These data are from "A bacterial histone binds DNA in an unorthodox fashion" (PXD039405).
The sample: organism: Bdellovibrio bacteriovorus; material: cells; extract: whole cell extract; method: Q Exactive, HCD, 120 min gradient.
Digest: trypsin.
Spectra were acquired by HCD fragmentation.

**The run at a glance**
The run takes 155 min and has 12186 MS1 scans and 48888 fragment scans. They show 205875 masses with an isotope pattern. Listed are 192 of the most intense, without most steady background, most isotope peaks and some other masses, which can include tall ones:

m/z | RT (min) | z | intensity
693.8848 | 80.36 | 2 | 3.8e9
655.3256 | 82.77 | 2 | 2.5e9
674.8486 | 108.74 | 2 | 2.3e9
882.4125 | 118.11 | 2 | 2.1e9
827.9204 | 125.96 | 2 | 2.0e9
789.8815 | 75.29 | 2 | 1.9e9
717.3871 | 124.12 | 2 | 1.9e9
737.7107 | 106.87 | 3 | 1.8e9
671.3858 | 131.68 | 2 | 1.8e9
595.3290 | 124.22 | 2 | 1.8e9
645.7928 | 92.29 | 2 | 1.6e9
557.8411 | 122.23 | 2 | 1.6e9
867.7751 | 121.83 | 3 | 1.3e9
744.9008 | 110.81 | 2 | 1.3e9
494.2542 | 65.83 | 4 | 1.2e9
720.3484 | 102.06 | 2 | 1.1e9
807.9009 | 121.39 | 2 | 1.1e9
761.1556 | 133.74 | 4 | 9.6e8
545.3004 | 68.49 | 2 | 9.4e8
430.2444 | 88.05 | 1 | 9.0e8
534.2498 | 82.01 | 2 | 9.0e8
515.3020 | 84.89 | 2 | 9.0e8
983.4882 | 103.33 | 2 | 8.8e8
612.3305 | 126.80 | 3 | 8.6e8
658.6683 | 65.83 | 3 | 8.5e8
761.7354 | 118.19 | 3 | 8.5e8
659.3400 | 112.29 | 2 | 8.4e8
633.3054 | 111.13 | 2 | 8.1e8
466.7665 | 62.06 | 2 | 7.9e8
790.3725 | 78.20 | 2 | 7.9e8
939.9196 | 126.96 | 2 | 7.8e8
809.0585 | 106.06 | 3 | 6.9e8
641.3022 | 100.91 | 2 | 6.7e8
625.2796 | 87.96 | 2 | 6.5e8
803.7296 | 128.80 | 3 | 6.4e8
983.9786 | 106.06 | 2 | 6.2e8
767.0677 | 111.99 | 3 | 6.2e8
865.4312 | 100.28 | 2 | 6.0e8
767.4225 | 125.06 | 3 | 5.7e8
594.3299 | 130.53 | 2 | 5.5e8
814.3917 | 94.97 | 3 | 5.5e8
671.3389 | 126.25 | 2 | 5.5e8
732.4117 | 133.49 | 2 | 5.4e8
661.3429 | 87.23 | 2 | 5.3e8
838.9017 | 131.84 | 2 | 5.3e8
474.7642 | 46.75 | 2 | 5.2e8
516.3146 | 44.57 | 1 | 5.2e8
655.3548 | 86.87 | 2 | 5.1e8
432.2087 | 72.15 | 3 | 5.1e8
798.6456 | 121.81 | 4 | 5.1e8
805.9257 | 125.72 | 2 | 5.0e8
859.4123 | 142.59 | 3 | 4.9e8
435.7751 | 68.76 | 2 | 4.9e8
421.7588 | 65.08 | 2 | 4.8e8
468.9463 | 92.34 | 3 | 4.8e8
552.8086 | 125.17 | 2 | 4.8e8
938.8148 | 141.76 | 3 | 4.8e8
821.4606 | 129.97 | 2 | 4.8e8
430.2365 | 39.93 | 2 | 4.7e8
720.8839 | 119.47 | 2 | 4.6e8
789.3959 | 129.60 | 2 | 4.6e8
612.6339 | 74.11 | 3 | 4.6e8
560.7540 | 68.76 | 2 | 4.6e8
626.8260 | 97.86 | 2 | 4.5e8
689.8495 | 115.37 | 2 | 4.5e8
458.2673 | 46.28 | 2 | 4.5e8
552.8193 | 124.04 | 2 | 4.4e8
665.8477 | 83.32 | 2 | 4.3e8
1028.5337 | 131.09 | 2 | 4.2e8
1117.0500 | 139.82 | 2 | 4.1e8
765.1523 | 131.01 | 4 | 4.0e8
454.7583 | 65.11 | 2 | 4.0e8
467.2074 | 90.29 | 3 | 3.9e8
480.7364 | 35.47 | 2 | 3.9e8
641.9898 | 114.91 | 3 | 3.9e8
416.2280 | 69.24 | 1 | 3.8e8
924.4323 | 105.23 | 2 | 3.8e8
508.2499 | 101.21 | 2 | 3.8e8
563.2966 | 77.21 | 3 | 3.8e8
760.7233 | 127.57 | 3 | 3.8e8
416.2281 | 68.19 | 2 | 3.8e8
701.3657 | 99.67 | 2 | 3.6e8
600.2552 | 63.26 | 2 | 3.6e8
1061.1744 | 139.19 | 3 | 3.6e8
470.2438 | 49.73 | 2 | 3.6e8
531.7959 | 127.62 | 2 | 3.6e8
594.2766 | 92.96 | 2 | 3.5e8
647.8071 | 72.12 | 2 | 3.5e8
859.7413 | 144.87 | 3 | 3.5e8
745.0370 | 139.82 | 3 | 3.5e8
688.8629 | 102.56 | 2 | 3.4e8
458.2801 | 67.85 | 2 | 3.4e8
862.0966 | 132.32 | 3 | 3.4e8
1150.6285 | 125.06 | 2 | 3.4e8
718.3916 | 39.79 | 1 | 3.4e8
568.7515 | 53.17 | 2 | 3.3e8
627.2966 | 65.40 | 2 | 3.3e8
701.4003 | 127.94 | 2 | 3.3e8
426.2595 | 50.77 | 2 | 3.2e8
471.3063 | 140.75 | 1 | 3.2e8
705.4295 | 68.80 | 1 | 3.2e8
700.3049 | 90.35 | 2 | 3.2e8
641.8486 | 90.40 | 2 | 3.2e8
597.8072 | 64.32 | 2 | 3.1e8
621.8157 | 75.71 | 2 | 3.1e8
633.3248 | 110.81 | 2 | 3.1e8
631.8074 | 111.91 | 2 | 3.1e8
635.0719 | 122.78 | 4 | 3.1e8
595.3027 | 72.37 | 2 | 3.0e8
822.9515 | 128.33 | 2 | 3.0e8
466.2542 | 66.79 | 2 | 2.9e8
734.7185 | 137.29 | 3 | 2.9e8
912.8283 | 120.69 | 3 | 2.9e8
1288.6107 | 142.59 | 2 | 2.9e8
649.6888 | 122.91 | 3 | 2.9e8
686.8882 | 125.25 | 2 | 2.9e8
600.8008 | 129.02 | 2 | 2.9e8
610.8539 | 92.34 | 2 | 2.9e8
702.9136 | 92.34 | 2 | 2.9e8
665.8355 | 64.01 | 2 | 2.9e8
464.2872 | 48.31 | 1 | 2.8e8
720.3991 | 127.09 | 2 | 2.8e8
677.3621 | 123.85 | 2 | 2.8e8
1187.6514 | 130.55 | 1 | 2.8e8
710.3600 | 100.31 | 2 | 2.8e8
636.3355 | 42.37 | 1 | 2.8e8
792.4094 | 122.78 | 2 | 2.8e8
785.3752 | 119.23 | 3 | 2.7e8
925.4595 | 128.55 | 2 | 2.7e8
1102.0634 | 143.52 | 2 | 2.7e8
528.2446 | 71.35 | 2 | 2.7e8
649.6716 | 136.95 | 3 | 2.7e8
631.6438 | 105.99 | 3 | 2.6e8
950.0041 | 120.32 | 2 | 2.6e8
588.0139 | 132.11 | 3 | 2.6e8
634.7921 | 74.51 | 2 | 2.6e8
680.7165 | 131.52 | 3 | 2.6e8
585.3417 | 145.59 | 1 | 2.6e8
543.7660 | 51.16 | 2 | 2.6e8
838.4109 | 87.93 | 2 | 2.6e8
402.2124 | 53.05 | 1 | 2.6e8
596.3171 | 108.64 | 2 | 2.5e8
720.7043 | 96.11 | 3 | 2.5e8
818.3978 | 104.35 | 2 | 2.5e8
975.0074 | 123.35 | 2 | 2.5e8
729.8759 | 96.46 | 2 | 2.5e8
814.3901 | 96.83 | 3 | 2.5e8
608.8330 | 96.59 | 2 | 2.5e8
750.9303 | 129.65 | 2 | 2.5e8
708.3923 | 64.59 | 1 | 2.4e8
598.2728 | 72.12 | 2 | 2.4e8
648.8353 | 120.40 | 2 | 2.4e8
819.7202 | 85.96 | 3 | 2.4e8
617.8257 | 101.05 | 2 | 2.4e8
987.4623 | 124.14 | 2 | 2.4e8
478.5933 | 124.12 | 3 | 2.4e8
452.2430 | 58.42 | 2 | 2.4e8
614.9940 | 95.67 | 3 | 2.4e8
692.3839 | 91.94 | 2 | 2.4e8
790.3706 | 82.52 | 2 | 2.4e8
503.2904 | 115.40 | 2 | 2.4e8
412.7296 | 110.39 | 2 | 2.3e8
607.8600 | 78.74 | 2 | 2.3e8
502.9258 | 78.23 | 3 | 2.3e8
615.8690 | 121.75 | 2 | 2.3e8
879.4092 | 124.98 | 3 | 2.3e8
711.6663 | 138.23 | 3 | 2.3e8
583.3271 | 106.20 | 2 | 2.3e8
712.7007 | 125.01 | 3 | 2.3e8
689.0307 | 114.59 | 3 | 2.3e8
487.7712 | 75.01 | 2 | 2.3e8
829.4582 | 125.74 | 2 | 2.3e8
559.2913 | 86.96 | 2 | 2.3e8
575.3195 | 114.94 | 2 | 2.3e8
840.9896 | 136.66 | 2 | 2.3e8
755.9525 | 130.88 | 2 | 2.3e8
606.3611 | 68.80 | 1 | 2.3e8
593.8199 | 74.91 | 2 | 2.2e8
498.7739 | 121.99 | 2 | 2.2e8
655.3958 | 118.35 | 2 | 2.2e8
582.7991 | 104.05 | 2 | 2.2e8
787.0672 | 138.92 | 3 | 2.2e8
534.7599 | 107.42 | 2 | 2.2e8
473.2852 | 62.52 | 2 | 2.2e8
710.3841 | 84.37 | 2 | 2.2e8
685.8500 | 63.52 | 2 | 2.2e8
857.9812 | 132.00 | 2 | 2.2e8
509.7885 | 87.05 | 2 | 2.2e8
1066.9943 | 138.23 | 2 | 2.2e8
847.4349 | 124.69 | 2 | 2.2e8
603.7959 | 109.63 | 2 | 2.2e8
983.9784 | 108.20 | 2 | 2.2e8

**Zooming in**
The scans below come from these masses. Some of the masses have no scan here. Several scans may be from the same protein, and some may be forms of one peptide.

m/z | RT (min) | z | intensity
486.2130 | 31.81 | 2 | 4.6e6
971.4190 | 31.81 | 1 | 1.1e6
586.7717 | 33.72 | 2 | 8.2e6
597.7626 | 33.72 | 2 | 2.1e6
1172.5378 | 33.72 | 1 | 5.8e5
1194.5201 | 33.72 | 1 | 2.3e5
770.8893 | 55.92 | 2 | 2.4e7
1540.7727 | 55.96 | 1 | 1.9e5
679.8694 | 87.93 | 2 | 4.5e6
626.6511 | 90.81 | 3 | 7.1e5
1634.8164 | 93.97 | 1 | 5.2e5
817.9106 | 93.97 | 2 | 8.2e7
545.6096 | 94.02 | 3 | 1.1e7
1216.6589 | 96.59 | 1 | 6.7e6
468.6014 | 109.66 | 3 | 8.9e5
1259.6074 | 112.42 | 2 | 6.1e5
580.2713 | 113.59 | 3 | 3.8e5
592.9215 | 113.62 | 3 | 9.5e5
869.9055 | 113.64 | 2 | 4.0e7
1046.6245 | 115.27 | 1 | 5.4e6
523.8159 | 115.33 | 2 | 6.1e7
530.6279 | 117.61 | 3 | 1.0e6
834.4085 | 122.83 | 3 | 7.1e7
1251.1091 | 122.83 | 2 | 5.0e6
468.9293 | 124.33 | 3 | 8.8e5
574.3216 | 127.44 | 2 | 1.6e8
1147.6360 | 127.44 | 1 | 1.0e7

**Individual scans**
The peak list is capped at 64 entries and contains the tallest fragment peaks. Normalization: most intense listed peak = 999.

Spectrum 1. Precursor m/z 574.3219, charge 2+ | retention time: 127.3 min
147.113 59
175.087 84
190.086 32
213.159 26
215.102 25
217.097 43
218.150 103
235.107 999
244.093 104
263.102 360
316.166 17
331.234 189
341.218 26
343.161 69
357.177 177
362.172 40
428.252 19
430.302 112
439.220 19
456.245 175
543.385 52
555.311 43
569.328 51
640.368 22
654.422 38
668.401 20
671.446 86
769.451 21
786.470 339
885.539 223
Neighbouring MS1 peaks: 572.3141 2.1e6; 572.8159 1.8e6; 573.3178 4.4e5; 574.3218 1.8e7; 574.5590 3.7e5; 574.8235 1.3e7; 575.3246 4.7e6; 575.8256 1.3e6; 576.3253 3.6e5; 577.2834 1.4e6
Identified fragments: a2 = 235.107; b2 = 263.102; y7 = 786.470; y8 = 885.539; y3 = 331.234; internal-DQL = 357.177; internal-VDQL = 456.245; y4 = 430.302; internal-DQ = 244.093; y2 = 218.150; y6 = 671.446; internal-VDQ = 343.161; y1 = 147.113; y5 = 543.385; b3 = 362.172; y6-NH3 = 654.422; internal-LV = 213.159; internal-QLV = 341.218; internal-VD = 215.102; y7-NH3 = 769.451
What it could be:
* DFVDQLVLAK, confident
From: Aconitate hydratase A (leuC, Q6MJJ3)

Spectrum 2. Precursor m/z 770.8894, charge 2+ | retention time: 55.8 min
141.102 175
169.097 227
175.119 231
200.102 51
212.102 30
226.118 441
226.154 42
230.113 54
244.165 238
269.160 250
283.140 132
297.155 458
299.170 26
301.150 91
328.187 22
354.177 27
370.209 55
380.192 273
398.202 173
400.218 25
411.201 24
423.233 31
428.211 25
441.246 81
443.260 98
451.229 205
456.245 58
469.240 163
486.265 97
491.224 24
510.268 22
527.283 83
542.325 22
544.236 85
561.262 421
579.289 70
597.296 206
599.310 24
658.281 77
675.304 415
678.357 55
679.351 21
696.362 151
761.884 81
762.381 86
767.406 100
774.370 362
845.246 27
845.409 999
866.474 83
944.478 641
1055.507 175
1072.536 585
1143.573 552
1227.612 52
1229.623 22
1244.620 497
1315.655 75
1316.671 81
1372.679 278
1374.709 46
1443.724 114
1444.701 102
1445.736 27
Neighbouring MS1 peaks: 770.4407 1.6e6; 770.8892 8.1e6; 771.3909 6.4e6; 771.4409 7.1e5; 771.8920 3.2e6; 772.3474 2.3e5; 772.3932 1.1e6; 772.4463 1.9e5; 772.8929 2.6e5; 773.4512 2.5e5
Identified fragments: y8 = 845.409; y9 = 944.478; y10 = 1072.536; y11 = 1143.573; y12 = 1244.620; b4 = 297.155; b3 = 226.118; y5 = 561.262; y6 = 675.304; y7 = 774.370; y14 = 1372.679; b5-H2O = 380.192; a4 = 269.160; y1 = 175.119; b2 = 169.097; b7 = 597.296; b6-H2O = 451.229; y10-NH3 = 1055.507; a2 = 141.102; b5 = 398.202; b6 = 469.240; b8 = 696.362; internal-TAQ-H2O = 283.140; y15 = 1443.724; b9 = 767.406; internal-TAQ = 301.150; precursor-NH3(2+) = 762.381; y5-NH3 = 544.236; b10 = 866.474; a6 = 441.246; precursor-H2O(2+) = 761.884; y6-NH3 = 658.281; y13 = 1315.655; b7-H2O = 579.289; a5 = 370.209; b8-H2O = 678.357; internal-GAT = 230.113; internal-AQ = 200.102; internal-NP = 212.102; internal-AQV = 299.170; internal-TAQV = 400.218
What it could be:
* PAGATAQVAVNPSSDR, confident
From: Aconitate hydratase A (leuC, Q6MJJ3)

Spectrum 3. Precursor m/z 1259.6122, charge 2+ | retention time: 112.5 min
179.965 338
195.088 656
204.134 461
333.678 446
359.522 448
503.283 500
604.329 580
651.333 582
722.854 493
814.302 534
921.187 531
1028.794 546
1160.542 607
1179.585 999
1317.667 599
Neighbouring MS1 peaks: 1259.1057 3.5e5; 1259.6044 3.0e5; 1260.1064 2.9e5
Identified fragments: b2 = 195.088; y6 = 604.329; y5 = 503.283; y2 = 204.134
What it could be:
* GHLDNISNNM(+15.99)LLGADNAFTGEIGK picked at isotope +1, possible
From: Aconitate hydratase A (leuC, Q6MJJ3), if the peptide is right

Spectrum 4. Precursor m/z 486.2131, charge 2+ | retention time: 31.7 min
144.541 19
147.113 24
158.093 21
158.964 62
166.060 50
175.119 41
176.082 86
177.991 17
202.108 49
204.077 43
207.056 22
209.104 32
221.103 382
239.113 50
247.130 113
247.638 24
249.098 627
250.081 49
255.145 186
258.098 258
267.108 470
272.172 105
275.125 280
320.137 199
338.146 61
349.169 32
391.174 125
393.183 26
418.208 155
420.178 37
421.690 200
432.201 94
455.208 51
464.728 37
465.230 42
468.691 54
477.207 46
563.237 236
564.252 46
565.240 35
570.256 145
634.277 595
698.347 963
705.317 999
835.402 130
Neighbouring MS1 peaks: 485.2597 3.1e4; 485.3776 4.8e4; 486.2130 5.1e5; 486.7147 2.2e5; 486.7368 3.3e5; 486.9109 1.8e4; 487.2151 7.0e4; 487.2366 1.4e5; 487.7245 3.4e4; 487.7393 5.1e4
Identified fragments: y6 = 705.317; b2-H2O = 249.098; y5 = 634.277; b2 = 267.108; y4 = 563.237; y7(2+) = 421.690; b3-H2O = 320.137; y2-NH3 = 255.145; b4-H2O = 391.174; y2 = 272.172; y3 = 432.201; b3 = 338.146; a2 = 239.113; precursor-H2O(2+) = 477.207; y1 = 175.119; internal-HA = 209.104; y1-NH3 = 158.093
What it could be:
* EHAAMC(+57.02)PR, confident
From: Aconitate hydratase A (leuC, Q6MJJ3)

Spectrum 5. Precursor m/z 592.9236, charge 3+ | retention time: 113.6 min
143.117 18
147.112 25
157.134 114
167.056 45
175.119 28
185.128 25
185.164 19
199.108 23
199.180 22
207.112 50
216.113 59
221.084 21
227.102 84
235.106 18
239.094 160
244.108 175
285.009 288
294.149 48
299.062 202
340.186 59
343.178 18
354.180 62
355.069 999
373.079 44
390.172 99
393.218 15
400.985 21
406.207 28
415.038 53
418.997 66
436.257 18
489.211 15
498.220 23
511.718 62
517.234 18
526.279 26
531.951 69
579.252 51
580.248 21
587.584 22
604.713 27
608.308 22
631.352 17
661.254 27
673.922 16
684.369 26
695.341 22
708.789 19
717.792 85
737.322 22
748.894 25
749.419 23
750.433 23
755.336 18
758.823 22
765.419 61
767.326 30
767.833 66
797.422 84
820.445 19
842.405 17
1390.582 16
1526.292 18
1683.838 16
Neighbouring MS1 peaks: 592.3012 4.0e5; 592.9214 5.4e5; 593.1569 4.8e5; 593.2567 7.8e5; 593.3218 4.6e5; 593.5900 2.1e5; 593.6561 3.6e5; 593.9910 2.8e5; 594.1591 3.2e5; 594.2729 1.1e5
Identified fragments: b2 = 244.108; y13(2+) = 717.792; a2 = 216.113; y14(2+) = 767.326; y4 = 406.207; y1 = 175.119; y12(2+) = 661.254; y11(2+) = 604.713; y14-NH3(2+) = 758.823; y7-H2O = 737.322; y13-H2O(2+) = 708.789; y7 = 755.336; y5-H2O = 517.234; b3 = 343.178
What it could be:
* GWVIIGDENYGEGSSR plus a potassium ion in place of a proton (+37.956 Da), site not determined, possible
From: Aconitate hydratase A (leuC, Q6MJJ3), if the peptide is right

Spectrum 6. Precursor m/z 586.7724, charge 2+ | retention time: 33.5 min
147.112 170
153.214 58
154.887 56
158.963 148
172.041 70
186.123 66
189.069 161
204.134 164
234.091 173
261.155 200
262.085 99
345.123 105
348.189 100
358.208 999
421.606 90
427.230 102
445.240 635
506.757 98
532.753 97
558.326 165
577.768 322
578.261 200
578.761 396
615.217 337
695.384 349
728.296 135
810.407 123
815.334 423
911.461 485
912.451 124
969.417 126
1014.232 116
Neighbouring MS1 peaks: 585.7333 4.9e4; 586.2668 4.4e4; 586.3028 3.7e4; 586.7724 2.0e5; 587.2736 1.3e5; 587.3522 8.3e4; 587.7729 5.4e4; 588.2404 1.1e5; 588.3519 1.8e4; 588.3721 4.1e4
Identified fragments: y4 = 358.208; y5 = 445.240; y9 = 911.461; b7 = 815.334; y7 = 695.384; b5 = 615.217; precursor-H2O(2+) = 577.768; y3 = 261.155; precursor-NH3(2+) = 578.261; a2 = 234.091; y1 = 147.112; y6 = 558.326; y2 = 204.134; b6 = 728.296; b9 = 969.417; y8 = 810.407; b3-H2O = 345.123; y5-H2O = 427.230; y7(2+) = 348.189; b2 = 262.085; y10(2+) = 506.757; y2-H2O = 186.123
What it could be:
* C(+57.02)TTDHISPGGK, confident
From: Aconitate hydratase A (leuC, Q6MJJ3)

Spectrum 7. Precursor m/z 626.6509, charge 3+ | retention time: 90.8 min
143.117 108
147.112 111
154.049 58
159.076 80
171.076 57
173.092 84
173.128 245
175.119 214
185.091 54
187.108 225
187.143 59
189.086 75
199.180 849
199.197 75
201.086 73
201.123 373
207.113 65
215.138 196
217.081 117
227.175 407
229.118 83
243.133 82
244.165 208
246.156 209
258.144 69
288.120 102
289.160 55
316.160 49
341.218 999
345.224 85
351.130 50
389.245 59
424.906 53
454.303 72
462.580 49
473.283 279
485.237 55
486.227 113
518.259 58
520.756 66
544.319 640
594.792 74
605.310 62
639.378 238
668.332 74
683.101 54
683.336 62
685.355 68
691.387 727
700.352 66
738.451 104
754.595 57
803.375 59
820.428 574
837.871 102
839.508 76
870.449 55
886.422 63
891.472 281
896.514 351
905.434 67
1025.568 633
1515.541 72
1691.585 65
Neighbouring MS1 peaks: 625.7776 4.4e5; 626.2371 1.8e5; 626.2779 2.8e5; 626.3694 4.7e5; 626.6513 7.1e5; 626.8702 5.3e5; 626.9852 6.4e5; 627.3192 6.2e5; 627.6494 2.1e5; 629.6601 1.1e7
Identified fragments: y6 = 691.387; y5 = 544.319; y7 = 820.428; y8 = 891.472; y4 = 473.283; y1 = 175.119; y2 = 246.156; b4 = 486.227; internal-TGE = 288.120; y3 = 345.224; b6 = 700.352; b10-H2O(2+) = 520.756; b8 = 886.422; b6-NH3 = 683.336; b3-NH3(2+) = 171.076; b9-H2O(2+) = 485.237
What it could be:
* GK(+58.01)NQLTGETAEFAQVAR, likely
From: Aconitate hydratase A (leuC, Q6MJJ3), if the peptide is right

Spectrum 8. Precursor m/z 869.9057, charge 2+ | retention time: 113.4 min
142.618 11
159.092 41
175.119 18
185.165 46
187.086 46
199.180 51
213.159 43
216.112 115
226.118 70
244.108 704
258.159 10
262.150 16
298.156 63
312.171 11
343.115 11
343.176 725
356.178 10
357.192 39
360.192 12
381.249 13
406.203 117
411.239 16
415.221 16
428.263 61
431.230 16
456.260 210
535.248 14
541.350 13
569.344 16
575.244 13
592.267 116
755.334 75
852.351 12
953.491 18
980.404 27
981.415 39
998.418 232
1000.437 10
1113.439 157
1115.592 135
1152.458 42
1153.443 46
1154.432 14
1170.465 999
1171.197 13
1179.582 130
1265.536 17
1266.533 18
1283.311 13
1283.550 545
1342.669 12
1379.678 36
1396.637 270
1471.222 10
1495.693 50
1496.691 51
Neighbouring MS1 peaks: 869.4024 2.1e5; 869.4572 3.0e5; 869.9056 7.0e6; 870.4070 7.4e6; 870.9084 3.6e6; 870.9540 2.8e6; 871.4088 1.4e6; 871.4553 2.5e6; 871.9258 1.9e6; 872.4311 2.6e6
Identified fragments: y11 = 1170.465; b3 = 343.176; b2 = 244.108; y12 = 1283.550; y13 = 1396.637; y9 = 998.418; b4 = 456.260; y10 = 1113.439; y4 = 406.203; y6 = 592.267; a2 = 216.112; y7 = 755.334; a4 = 428.263; y14 M+1 = 1496.691; y14 = 1495.693; internal-VI-CO = 185.165; y11-NH3 = 1153.443; internal-VI = 213.159; y11-H2O = 1152.458; imm(W) = 159.092; y9-H2O = 980.404; y12-NH3 = 1266.533; y1 = 175.119; y12-H2O = 1265.536; b5 = 569.344; y2 = 262.150; y5 = 535.248; a5 = 541.350; y6-NH3 = 575.244; y8-NH3 = 852.351
What it could be:
* GWVIIGDENYGEGSSR, confident
From: Aconitate hydratase A (leuC, Q6MJJ3)

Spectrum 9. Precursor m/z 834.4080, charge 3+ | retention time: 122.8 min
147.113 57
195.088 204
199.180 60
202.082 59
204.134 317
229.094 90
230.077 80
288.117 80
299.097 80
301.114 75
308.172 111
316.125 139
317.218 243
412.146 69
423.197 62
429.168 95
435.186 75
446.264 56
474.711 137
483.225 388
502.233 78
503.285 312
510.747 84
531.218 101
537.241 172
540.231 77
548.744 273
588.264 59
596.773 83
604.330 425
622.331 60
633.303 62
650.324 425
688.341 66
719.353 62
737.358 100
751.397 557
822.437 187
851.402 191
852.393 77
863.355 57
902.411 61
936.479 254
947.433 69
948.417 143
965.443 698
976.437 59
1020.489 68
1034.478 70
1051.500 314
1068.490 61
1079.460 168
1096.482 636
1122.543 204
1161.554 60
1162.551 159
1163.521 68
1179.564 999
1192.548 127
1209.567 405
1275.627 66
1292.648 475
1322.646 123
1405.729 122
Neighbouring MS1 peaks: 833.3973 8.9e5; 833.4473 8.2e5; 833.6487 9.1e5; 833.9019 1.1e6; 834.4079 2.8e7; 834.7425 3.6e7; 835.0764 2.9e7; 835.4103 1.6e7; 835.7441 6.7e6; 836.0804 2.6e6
Identified fragments: y12 = 1179.564; b9 = 965.443; b10 = 1096.482; y7 = 751.397; y13 = 1292.648; y6 = 604.330; b6 = 650.324; b11 = 1209.567; b9(2+) = 483.225; y2 = 204.134; y10 = 1051.500; y5 = 503.285; b10(2+) = 548.744; y9 = 936.479; y3 = 317.218; b2 = 195.088; y11 = 1122.543; b8 = 851.402; y8 = 822.437; b5 = 537.241; b10-NH3 = 1079.460; b9-NH3 = 948.417; internal-SNN = 316.125; b9-NH3(2+) = 474.711; b11-NH3 = 1192.548; b12 = 1322.646; y14 = 1405.729; b3 = 308.172; b7 = 737.358; internal-NN = 229.094; b11-NH3(2+) = 596.773; internal-TGE = 288.117; internal-DN = 230.077; b10-NH3(2+) = 540.231; internal-ADN = 301.114; internal-FTGE = 435.186; y10-NH3 = 1034.478; b9-H2O = 947.433; y13-NH3 = 1275.627; b7-H2O = 719.353; b4 = 423.197; b6-NH3 = 633.303; a10 = 1068.490; y12-H2O = 1161.554; a6 = 622.331; internal-SN = 202.082; y1 = 147.113; y4 = 446.264
What it could be:
* GHLDNISNNMLLGADNAFTGEIGK, confident
From: Aconitate hydratase A (leuC, Q6MJJ3)

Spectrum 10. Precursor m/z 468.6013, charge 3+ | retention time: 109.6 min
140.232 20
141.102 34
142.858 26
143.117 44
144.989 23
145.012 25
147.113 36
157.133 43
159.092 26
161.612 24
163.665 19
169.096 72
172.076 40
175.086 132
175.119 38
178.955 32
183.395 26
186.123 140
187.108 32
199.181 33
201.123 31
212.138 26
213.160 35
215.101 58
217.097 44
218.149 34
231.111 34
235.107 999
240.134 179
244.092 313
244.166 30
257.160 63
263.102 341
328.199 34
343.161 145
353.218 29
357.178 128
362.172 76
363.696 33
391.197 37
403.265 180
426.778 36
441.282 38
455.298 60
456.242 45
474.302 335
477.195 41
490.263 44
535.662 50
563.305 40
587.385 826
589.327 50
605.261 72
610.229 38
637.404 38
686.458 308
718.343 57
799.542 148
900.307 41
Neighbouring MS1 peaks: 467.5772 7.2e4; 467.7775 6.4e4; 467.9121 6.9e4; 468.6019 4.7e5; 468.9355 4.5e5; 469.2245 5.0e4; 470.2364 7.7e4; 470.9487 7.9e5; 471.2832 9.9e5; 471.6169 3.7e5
Against scan 1, this peptide measures about 256.15 Da heavier. Shared peaks include scan 1's b2, b3, y1 and y2. Moved by the same mass: scan 1's y3 to 587.385 (y5 here), y4 to 686.458 (y6 here), y5 to 799.542 (y7 here).
Identified fragments: a2 = 235.107; y5 = 587.385; b2 = 263.102; y4 = 474.302; internal-DQ = 244.092; y6 = 686.458; y3 = 403.265; y7 = 799.542; internal-VDQ = 343.161; internal-DQL = 357.178; b3 = 362.172; b5 = 605.261; internal-AK(+57.02) = 257.160; internal-VD = 215.101; b6 = 718.343; internal-VDQL = 456.242; b4 = 477.195; internal-LAK(+57.02)A = 441.282; y1 = 147.113; internal-LV = 213.160; y2 = 218.149; internal-AK(+57.02)A = 328.199; internal-VD-CO = 187.108; y2-NH3 = 201.123
What it could be:
* DFVDQLVLAK(+57.02)AK, probable
From: Aconitate hydratase A (leuC, Q6MJJ3)

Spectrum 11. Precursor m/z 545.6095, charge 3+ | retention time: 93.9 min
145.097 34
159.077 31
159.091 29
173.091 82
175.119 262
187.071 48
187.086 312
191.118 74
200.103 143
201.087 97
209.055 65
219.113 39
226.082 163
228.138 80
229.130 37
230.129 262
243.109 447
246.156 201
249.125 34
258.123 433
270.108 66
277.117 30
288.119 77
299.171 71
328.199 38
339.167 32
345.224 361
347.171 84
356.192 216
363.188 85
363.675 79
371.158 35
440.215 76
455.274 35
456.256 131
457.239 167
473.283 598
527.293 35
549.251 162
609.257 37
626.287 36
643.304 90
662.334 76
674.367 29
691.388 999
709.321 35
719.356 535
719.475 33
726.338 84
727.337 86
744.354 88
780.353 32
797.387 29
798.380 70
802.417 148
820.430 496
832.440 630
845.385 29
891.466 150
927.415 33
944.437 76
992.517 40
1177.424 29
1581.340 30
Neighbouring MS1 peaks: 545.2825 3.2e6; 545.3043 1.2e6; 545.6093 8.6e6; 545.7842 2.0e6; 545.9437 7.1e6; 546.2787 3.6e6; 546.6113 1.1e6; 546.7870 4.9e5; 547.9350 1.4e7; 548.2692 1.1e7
Identified fragments: y6 = 691.388; y4 = 473.283; y7 = 820.430; b2 = 243.109; y3 = 345.224; y1 = 175.119; b3 = 356.192; y2 = 246.156; b4 = 457.239; b2-NH3 = 226.082; y8 = 891.466; y7-H2O = 802.417; internal-AQ = 200.103; y4-NH3 = 456.256; internal-AE = 201.087; b6 = 643.304; b7 = 744.354; b7-H2O = 726.338; internal-FAQ = 347.171; internal-TA = 173.091; internal-TGE = 288.119; b4-NH3 = 440.215; b9 = 944.437; internal-FA-CO = 191.118; internal-AQV = 299.171; internal-TGE-H2O = 270.108; internal-GE = 187.071; y9 = 992.517; internal-FA = 219.113; a3 = 328.199; y2-NH3 = 229.130; y4-H2O = 455.274; y5-NH3 = 527.293; internal-EF-CO = 249.125; internal-TA-CO = 145.097; b3-NH3 = 339.167; internal-TG = 159.077; internal-EF = 277.117; y6-NH3 = 674.367
What it could be:
* NQLTGETAEFAQVAR, confident
From: Aconitate hydratase A (leuC, Q6MJJ3)

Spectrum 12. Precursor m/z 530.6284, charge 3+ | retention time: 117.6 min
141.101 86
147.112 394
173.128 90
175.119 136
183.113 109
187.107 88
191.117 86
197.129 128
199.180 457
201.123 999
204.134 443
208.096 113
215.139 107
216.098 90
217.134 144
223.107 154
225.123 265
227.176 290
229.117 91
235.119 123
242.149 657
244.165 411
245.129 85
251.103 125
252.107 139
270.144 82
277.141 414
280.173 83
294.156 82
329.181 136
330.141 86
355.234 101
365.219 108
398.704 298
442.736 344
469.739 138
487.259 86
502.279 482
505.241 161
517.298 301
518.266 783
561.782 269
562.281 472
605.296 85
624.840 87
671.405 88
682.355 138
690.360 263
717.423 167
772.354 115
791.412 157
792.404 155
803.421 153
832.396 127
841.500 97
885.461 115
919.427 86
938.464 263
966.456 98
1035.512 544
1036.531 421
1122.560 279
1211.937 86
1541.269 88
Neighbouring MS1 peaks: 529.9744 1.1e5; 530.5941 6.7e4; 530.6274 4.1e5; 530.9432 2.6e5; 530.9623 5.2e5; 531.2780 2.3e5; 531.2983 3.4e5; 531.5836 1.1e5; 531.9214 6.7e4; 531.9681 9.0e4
Identified fragments: y8(2+) = 518.266; b2 = 242.149; y8 = 1035.512; y2 = 204.134; y1 = 147.112; y9 = 1122.560; y9(2+) = 561.782; b2-NH3 = 225.123; y5 = 690.360; y7 = 938.464; y4 = 505.241; y6 = 791.412; y7(2+) = 469.739; internal-PFTK(+57.02)WD = 832.396; b3 = 355.234; y2-NH3 = 187.107
What it could be:
* LQLLSPFTK(+57.02)WDGK, likely
From: Aconitate hydratase A (leuC, Q6MJJ3), if the peptide is right

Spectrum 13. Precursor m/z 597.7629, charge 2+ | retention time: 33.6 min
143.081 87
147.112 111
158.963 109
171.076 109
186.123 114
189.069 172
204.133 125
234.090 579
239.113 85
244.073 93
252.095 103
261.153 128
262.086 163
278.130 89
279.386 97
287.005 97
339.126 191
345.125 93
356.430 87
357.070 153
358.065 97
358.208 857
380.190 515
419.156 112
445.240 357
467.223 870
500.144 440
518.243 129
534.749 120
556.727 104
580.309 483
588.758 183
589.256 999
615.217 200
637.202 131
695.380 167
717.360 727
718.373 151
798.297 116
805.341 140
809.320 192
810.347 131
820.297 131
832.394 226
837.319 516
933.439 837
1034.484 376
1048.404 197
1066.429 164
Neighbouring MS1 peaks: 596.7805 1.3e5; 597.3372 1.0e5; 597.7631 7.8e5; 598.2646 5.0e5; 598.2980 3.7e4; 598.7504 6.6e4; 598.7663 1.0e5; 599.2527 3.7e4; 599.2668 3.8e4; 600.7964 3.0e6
Compared with scan 6, this peptide measures about 21.98 Da heavier. Shared peaks include that scan's b2, y1, y2, y3, y4, y5 and y7. Moved by the same mass: scan 6's b5 to 637.202, b7 to 837.319, y8 to 832.394, y9 to 933.439.
Identified fragments: precursor-NH3(2+) = 589.256; y9(2+) = 467.223; y4 = 358.208; y9 = 933.439; a2 = 234.090; b7 = 837.319; b4 = 500.144; y10 = 1034.484; y5 = 445.240; y8 = 832.394; b10 = 1048.404; a7 = 809.320; precursor-H2O(2+) = 588.758; y7 = 695.380; b2 = 262.086; b5 = 637.202; y3 = 261.153; y2 = 204.133; y2-H2O = 186.123; b7(2+) = 419.156; y1 = 147.112; b3-H2O = 345.125; b2-H2O = 244.073
What it could be:
* C(+57.02)TTDHISPGGK with a sodium ion in place of a proton (+21.982 Da) (unlocalised), probable
From: Aconitate hydratase A (leuC, Q6MJJ3)

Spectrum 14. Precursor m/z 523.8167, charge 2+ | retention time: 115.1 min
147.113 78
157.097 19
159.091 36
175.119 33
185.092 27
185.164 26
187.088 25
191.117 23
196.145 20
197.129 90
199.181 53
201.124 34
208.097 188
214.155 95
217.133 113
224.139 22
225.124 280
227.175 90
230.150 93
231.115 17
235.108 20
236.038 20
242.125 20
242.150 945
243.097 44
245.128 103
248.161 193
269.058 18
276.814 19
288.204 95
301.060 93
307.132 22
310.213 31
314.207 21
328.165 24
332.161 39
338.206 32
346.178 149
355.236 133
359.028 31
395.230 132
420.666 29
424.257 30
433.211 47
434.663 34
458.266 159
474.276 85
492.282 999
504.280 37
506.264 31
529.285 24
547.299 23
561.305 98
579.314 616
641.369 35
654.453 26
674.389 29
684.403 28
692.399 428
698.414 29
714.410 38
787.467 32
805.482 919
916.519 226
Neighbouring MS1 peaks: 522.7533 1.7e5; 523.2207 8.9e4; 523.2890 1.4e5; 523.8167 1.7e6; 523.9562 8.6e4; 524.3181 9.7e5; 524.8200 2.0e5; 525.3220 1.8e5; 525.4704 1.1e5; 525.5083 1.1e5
Identified fragments: y4 = 492.282; b2 = 242.150; y7 = 805.482; y5 = 579.314; y6 = 692.399; b2-NH3 = 225.124; y8-NH3 = 916.519; y2 = 248.161; y8-H2O(2+) = 458.266; internal-PFT = 346.178; b3 = 355.236; y3 = 395.230; internal-PF-CO = 217.133; internal-PF = 245.128; y5-H2O = 561.305; a2 = 214.155; y2-H2O = 230.150; internal-LL = 227.175; y4-H2O = 474.276; y1 = 147.113; internal-LL-CO = 199.181; internal-SPFT = 433.211; internal-SPF = 332.161; internal-LS = 201.124; b3-NH3 = 338.206; y7-H2O = 787.467; y6-H2O = 674.389; internal-SP = 185.092; internal-PFT-H2O = 328.165; b2-H2O = 224.139; internal-LLS = 314.207; internal-SP-CO = 157.097
What it could be:
* LQLLSPFTK, confident
From: Aconitate hydratase A (leuC, Q6MJJ3)

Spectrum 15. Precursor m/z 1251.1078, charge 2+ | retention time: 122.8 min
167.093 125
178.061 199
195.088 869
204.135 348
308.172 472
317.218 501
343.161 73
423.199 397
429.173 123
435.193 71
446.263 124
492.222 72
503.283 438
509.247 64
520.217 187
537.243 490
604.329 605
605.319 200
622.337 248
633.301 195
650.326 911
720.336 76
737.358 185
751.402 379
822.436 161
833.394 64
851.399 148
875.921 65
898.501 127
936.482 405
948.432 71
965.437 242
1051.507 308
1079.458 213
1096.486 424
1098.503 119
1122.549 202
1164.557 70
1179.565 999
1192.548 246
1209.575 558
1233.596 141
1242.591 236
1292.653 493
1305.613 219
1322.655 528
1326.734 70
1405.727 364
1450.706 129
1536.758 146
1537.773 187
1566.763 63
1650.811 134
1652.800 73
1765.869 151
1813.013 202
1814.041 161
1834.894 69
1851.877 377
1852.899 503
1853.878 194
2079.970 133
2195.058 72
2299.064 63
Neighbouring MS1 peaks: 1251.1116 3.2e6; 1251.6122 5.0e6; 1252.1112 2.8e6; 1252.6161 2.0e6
The same neutral mass as scan 9, in a different charge state and at about the same time. The peaks in common include that scan's y7, y8, y9, y10, y11, y12, y13 and y14.
Identified fragments: y12 = 1179.565; b6 = 650.326; b2 = 195.088; y6 = 604.329; b11 = 1209.575; b12 = 1322.655; y3 = 317.218; y13 = 1292.653; b5 = 537.243; b3 = 308.172; y5 = 503.283; b10 = 1096.486; y9 = 936.482; b4 = 423.199; y7 = 751.402; y18 = 1851.877; y14 = 1405.727; y2 = 204.135; y10 = 1051.507; b11-NH3 = 1192.548; b9 = 965.437; precursor-NH3(2+) = 1242.591; b12-NH3 = 1305.613; b10-NH3 = 1079.458; y11 = 1122.549; b6-NH3 = 633.301; b5-NH3 = 520.217; y15 M+1 = 1537.773; b7 = 737.358; y8 = 822.436; b8 = 851.399; y15 = 1536.758; y16 = 1650.811; b14 = 1450.706; a2 = 167.093; y4 = 446.263; b7-NH3 = 720.336; internal-LDN = 343.161; b9-NH3 = 948.432; y18-NH3 = 1834.894; b17(2+) = 875.921; a5 = 509.247; b8-H2O = 833.394
What it could be:
* GHLDNISNNMLLGADNAFTGEIGK, confident
From: Aconitate hydratase A (leuC, Q6MJJ3)

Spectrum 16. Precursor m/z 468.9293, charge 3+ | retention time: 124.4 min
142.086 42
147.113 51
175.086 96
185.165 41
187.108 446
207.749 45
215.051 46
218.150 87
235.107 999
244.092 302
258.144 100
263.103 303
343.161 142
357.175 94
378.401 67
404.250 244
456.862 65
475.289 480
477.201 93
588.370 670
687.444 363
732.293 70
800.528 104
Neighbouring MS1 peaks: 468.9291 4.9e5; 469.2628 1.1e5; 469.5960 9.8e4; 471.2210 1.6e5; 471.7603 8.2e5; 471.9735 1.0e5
Against scan 10, this peptide measures about 0.98 Da heavier. Shared peaks include scan 10's b2, b4, y1 and y2. Shifted by that mass: that scan's y3 to 404.250, y4 to 475.289, y5 to 588.370, y6 to 687.444, y7 to 800.528.
Identified fragments: a2 = 235.107; y5 = 588.370; y4 = 475.289; y6 = 687.444; b2 = 263.103; internal-DQ = 244.092; y3 = 404.250; internal-VDQ = 343.161; y7 = 800.528; internal-AK(+58.01) = 258.144; internal-DQL = 357.175; b4 = 477.201; y2 = 218.150; y1 = 147.113
What it could be:
* DFVDQLVLAK(+58.01)AK, likely
From: Aconitate hydratase A (leuC, Q6MJJ3), if the peptide is right

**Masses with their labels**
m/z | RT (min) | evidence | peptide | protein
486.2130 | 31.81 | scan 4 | EHAAMC(+57.02)PR | leuC
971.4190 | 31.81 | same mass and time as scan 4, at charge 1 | EHAAMC(+57.02)PR | leuC
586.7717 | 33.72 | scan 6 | C(+57.02)TTDHISPGGK | leuC
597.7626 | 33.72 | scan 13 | C(+57.02)TTDHISPGGK plus a sodium ion in place of a proton (+21.982 Da), site not determined | leuC
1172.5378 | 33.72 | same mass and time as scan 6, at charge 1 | C(+57.02)TTDHISPGGK | leuC
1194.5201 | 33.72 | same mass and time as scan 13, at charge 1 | C(+57.02)TTDHISPGGK with a sodium ion in place of a proton (+21.982 Da) (unlocalised) | leuC
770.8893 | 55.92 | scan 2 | PAGATAQVAVNPSSDR | leuC
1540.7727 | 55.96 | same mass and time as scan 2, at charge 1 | PAGATAQVAVNPSSDR | leuC
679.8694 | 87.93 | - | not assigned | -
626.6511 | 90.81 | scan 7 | GK(+58.01)NQLTGETAEFAQVAR (uncertain) | leuC, if the peptide is right
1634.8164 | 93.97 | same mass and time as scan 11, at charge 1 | NQLTGETAEFAQVAR | leuC
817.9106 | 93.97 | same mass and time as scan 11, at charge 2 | NQLTGETAEFAQVAR | leuC
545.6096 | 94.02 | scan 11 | NQLTGETAEFAQVAR | leuC
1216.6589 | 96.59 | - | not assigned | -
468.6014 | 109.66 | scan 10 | DFVDQLVLAK(+57.02)AK | leuC
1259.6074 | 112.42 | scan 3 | GHLDNISNNM(+15.99)LLGADNAFTGEIGK picked at isotope +1 (uncertain) | leuC, if the peptide is right
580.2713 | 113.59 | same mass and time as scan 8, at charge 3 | GWVIIGDENYGEGSSR | leuC
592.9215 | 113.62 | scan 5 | GWVIIGDENYGEGSSR + a potassium ion in place of a proton (+37.956 Da) (site open) (only a guess) | leuC, if the peptide is right
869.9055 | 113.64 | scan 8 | GWVIIGDENYGEGSSR | leuC
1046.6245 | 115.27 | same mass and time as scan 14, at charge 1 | LQLLSPFTK | leuC
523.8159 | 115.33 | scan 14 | LQLLSPFTK | leuC
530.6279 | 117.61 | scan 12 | LQLLSPFTK(+57.02)WDGK (uncertain) | leuC, if the peptide is right
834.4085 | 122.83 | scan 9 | GHLDNISNNMLLGADNAFTGEIGK | leuC
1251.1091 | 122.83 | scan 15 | GHLDNISNNMLLGADNAFTGEIGK | leuC
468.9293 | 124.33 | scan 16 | DFVDQLVLAK(+58.01)AK (uncertain) | leuC, if the peptide is right
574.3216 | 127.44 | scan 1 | DFVDQLVLAK | leuC
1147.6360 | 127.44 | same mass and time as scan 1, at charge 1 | DFVDQLVLAK | leuC

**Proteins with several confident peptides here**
- Scans 1, 2, 4, 6, 8, 9, 10, 11, 13, 14 and 15: 9 peptides of Aconitate hydratase A (leuC, Q6MJJ3). These scans cover residues 523-547, 552-563, 566-576, 582-605, 608-622 and 630-653 of its 752 residues. Scans 3, 5, 7, 12 and 16 may belong here too.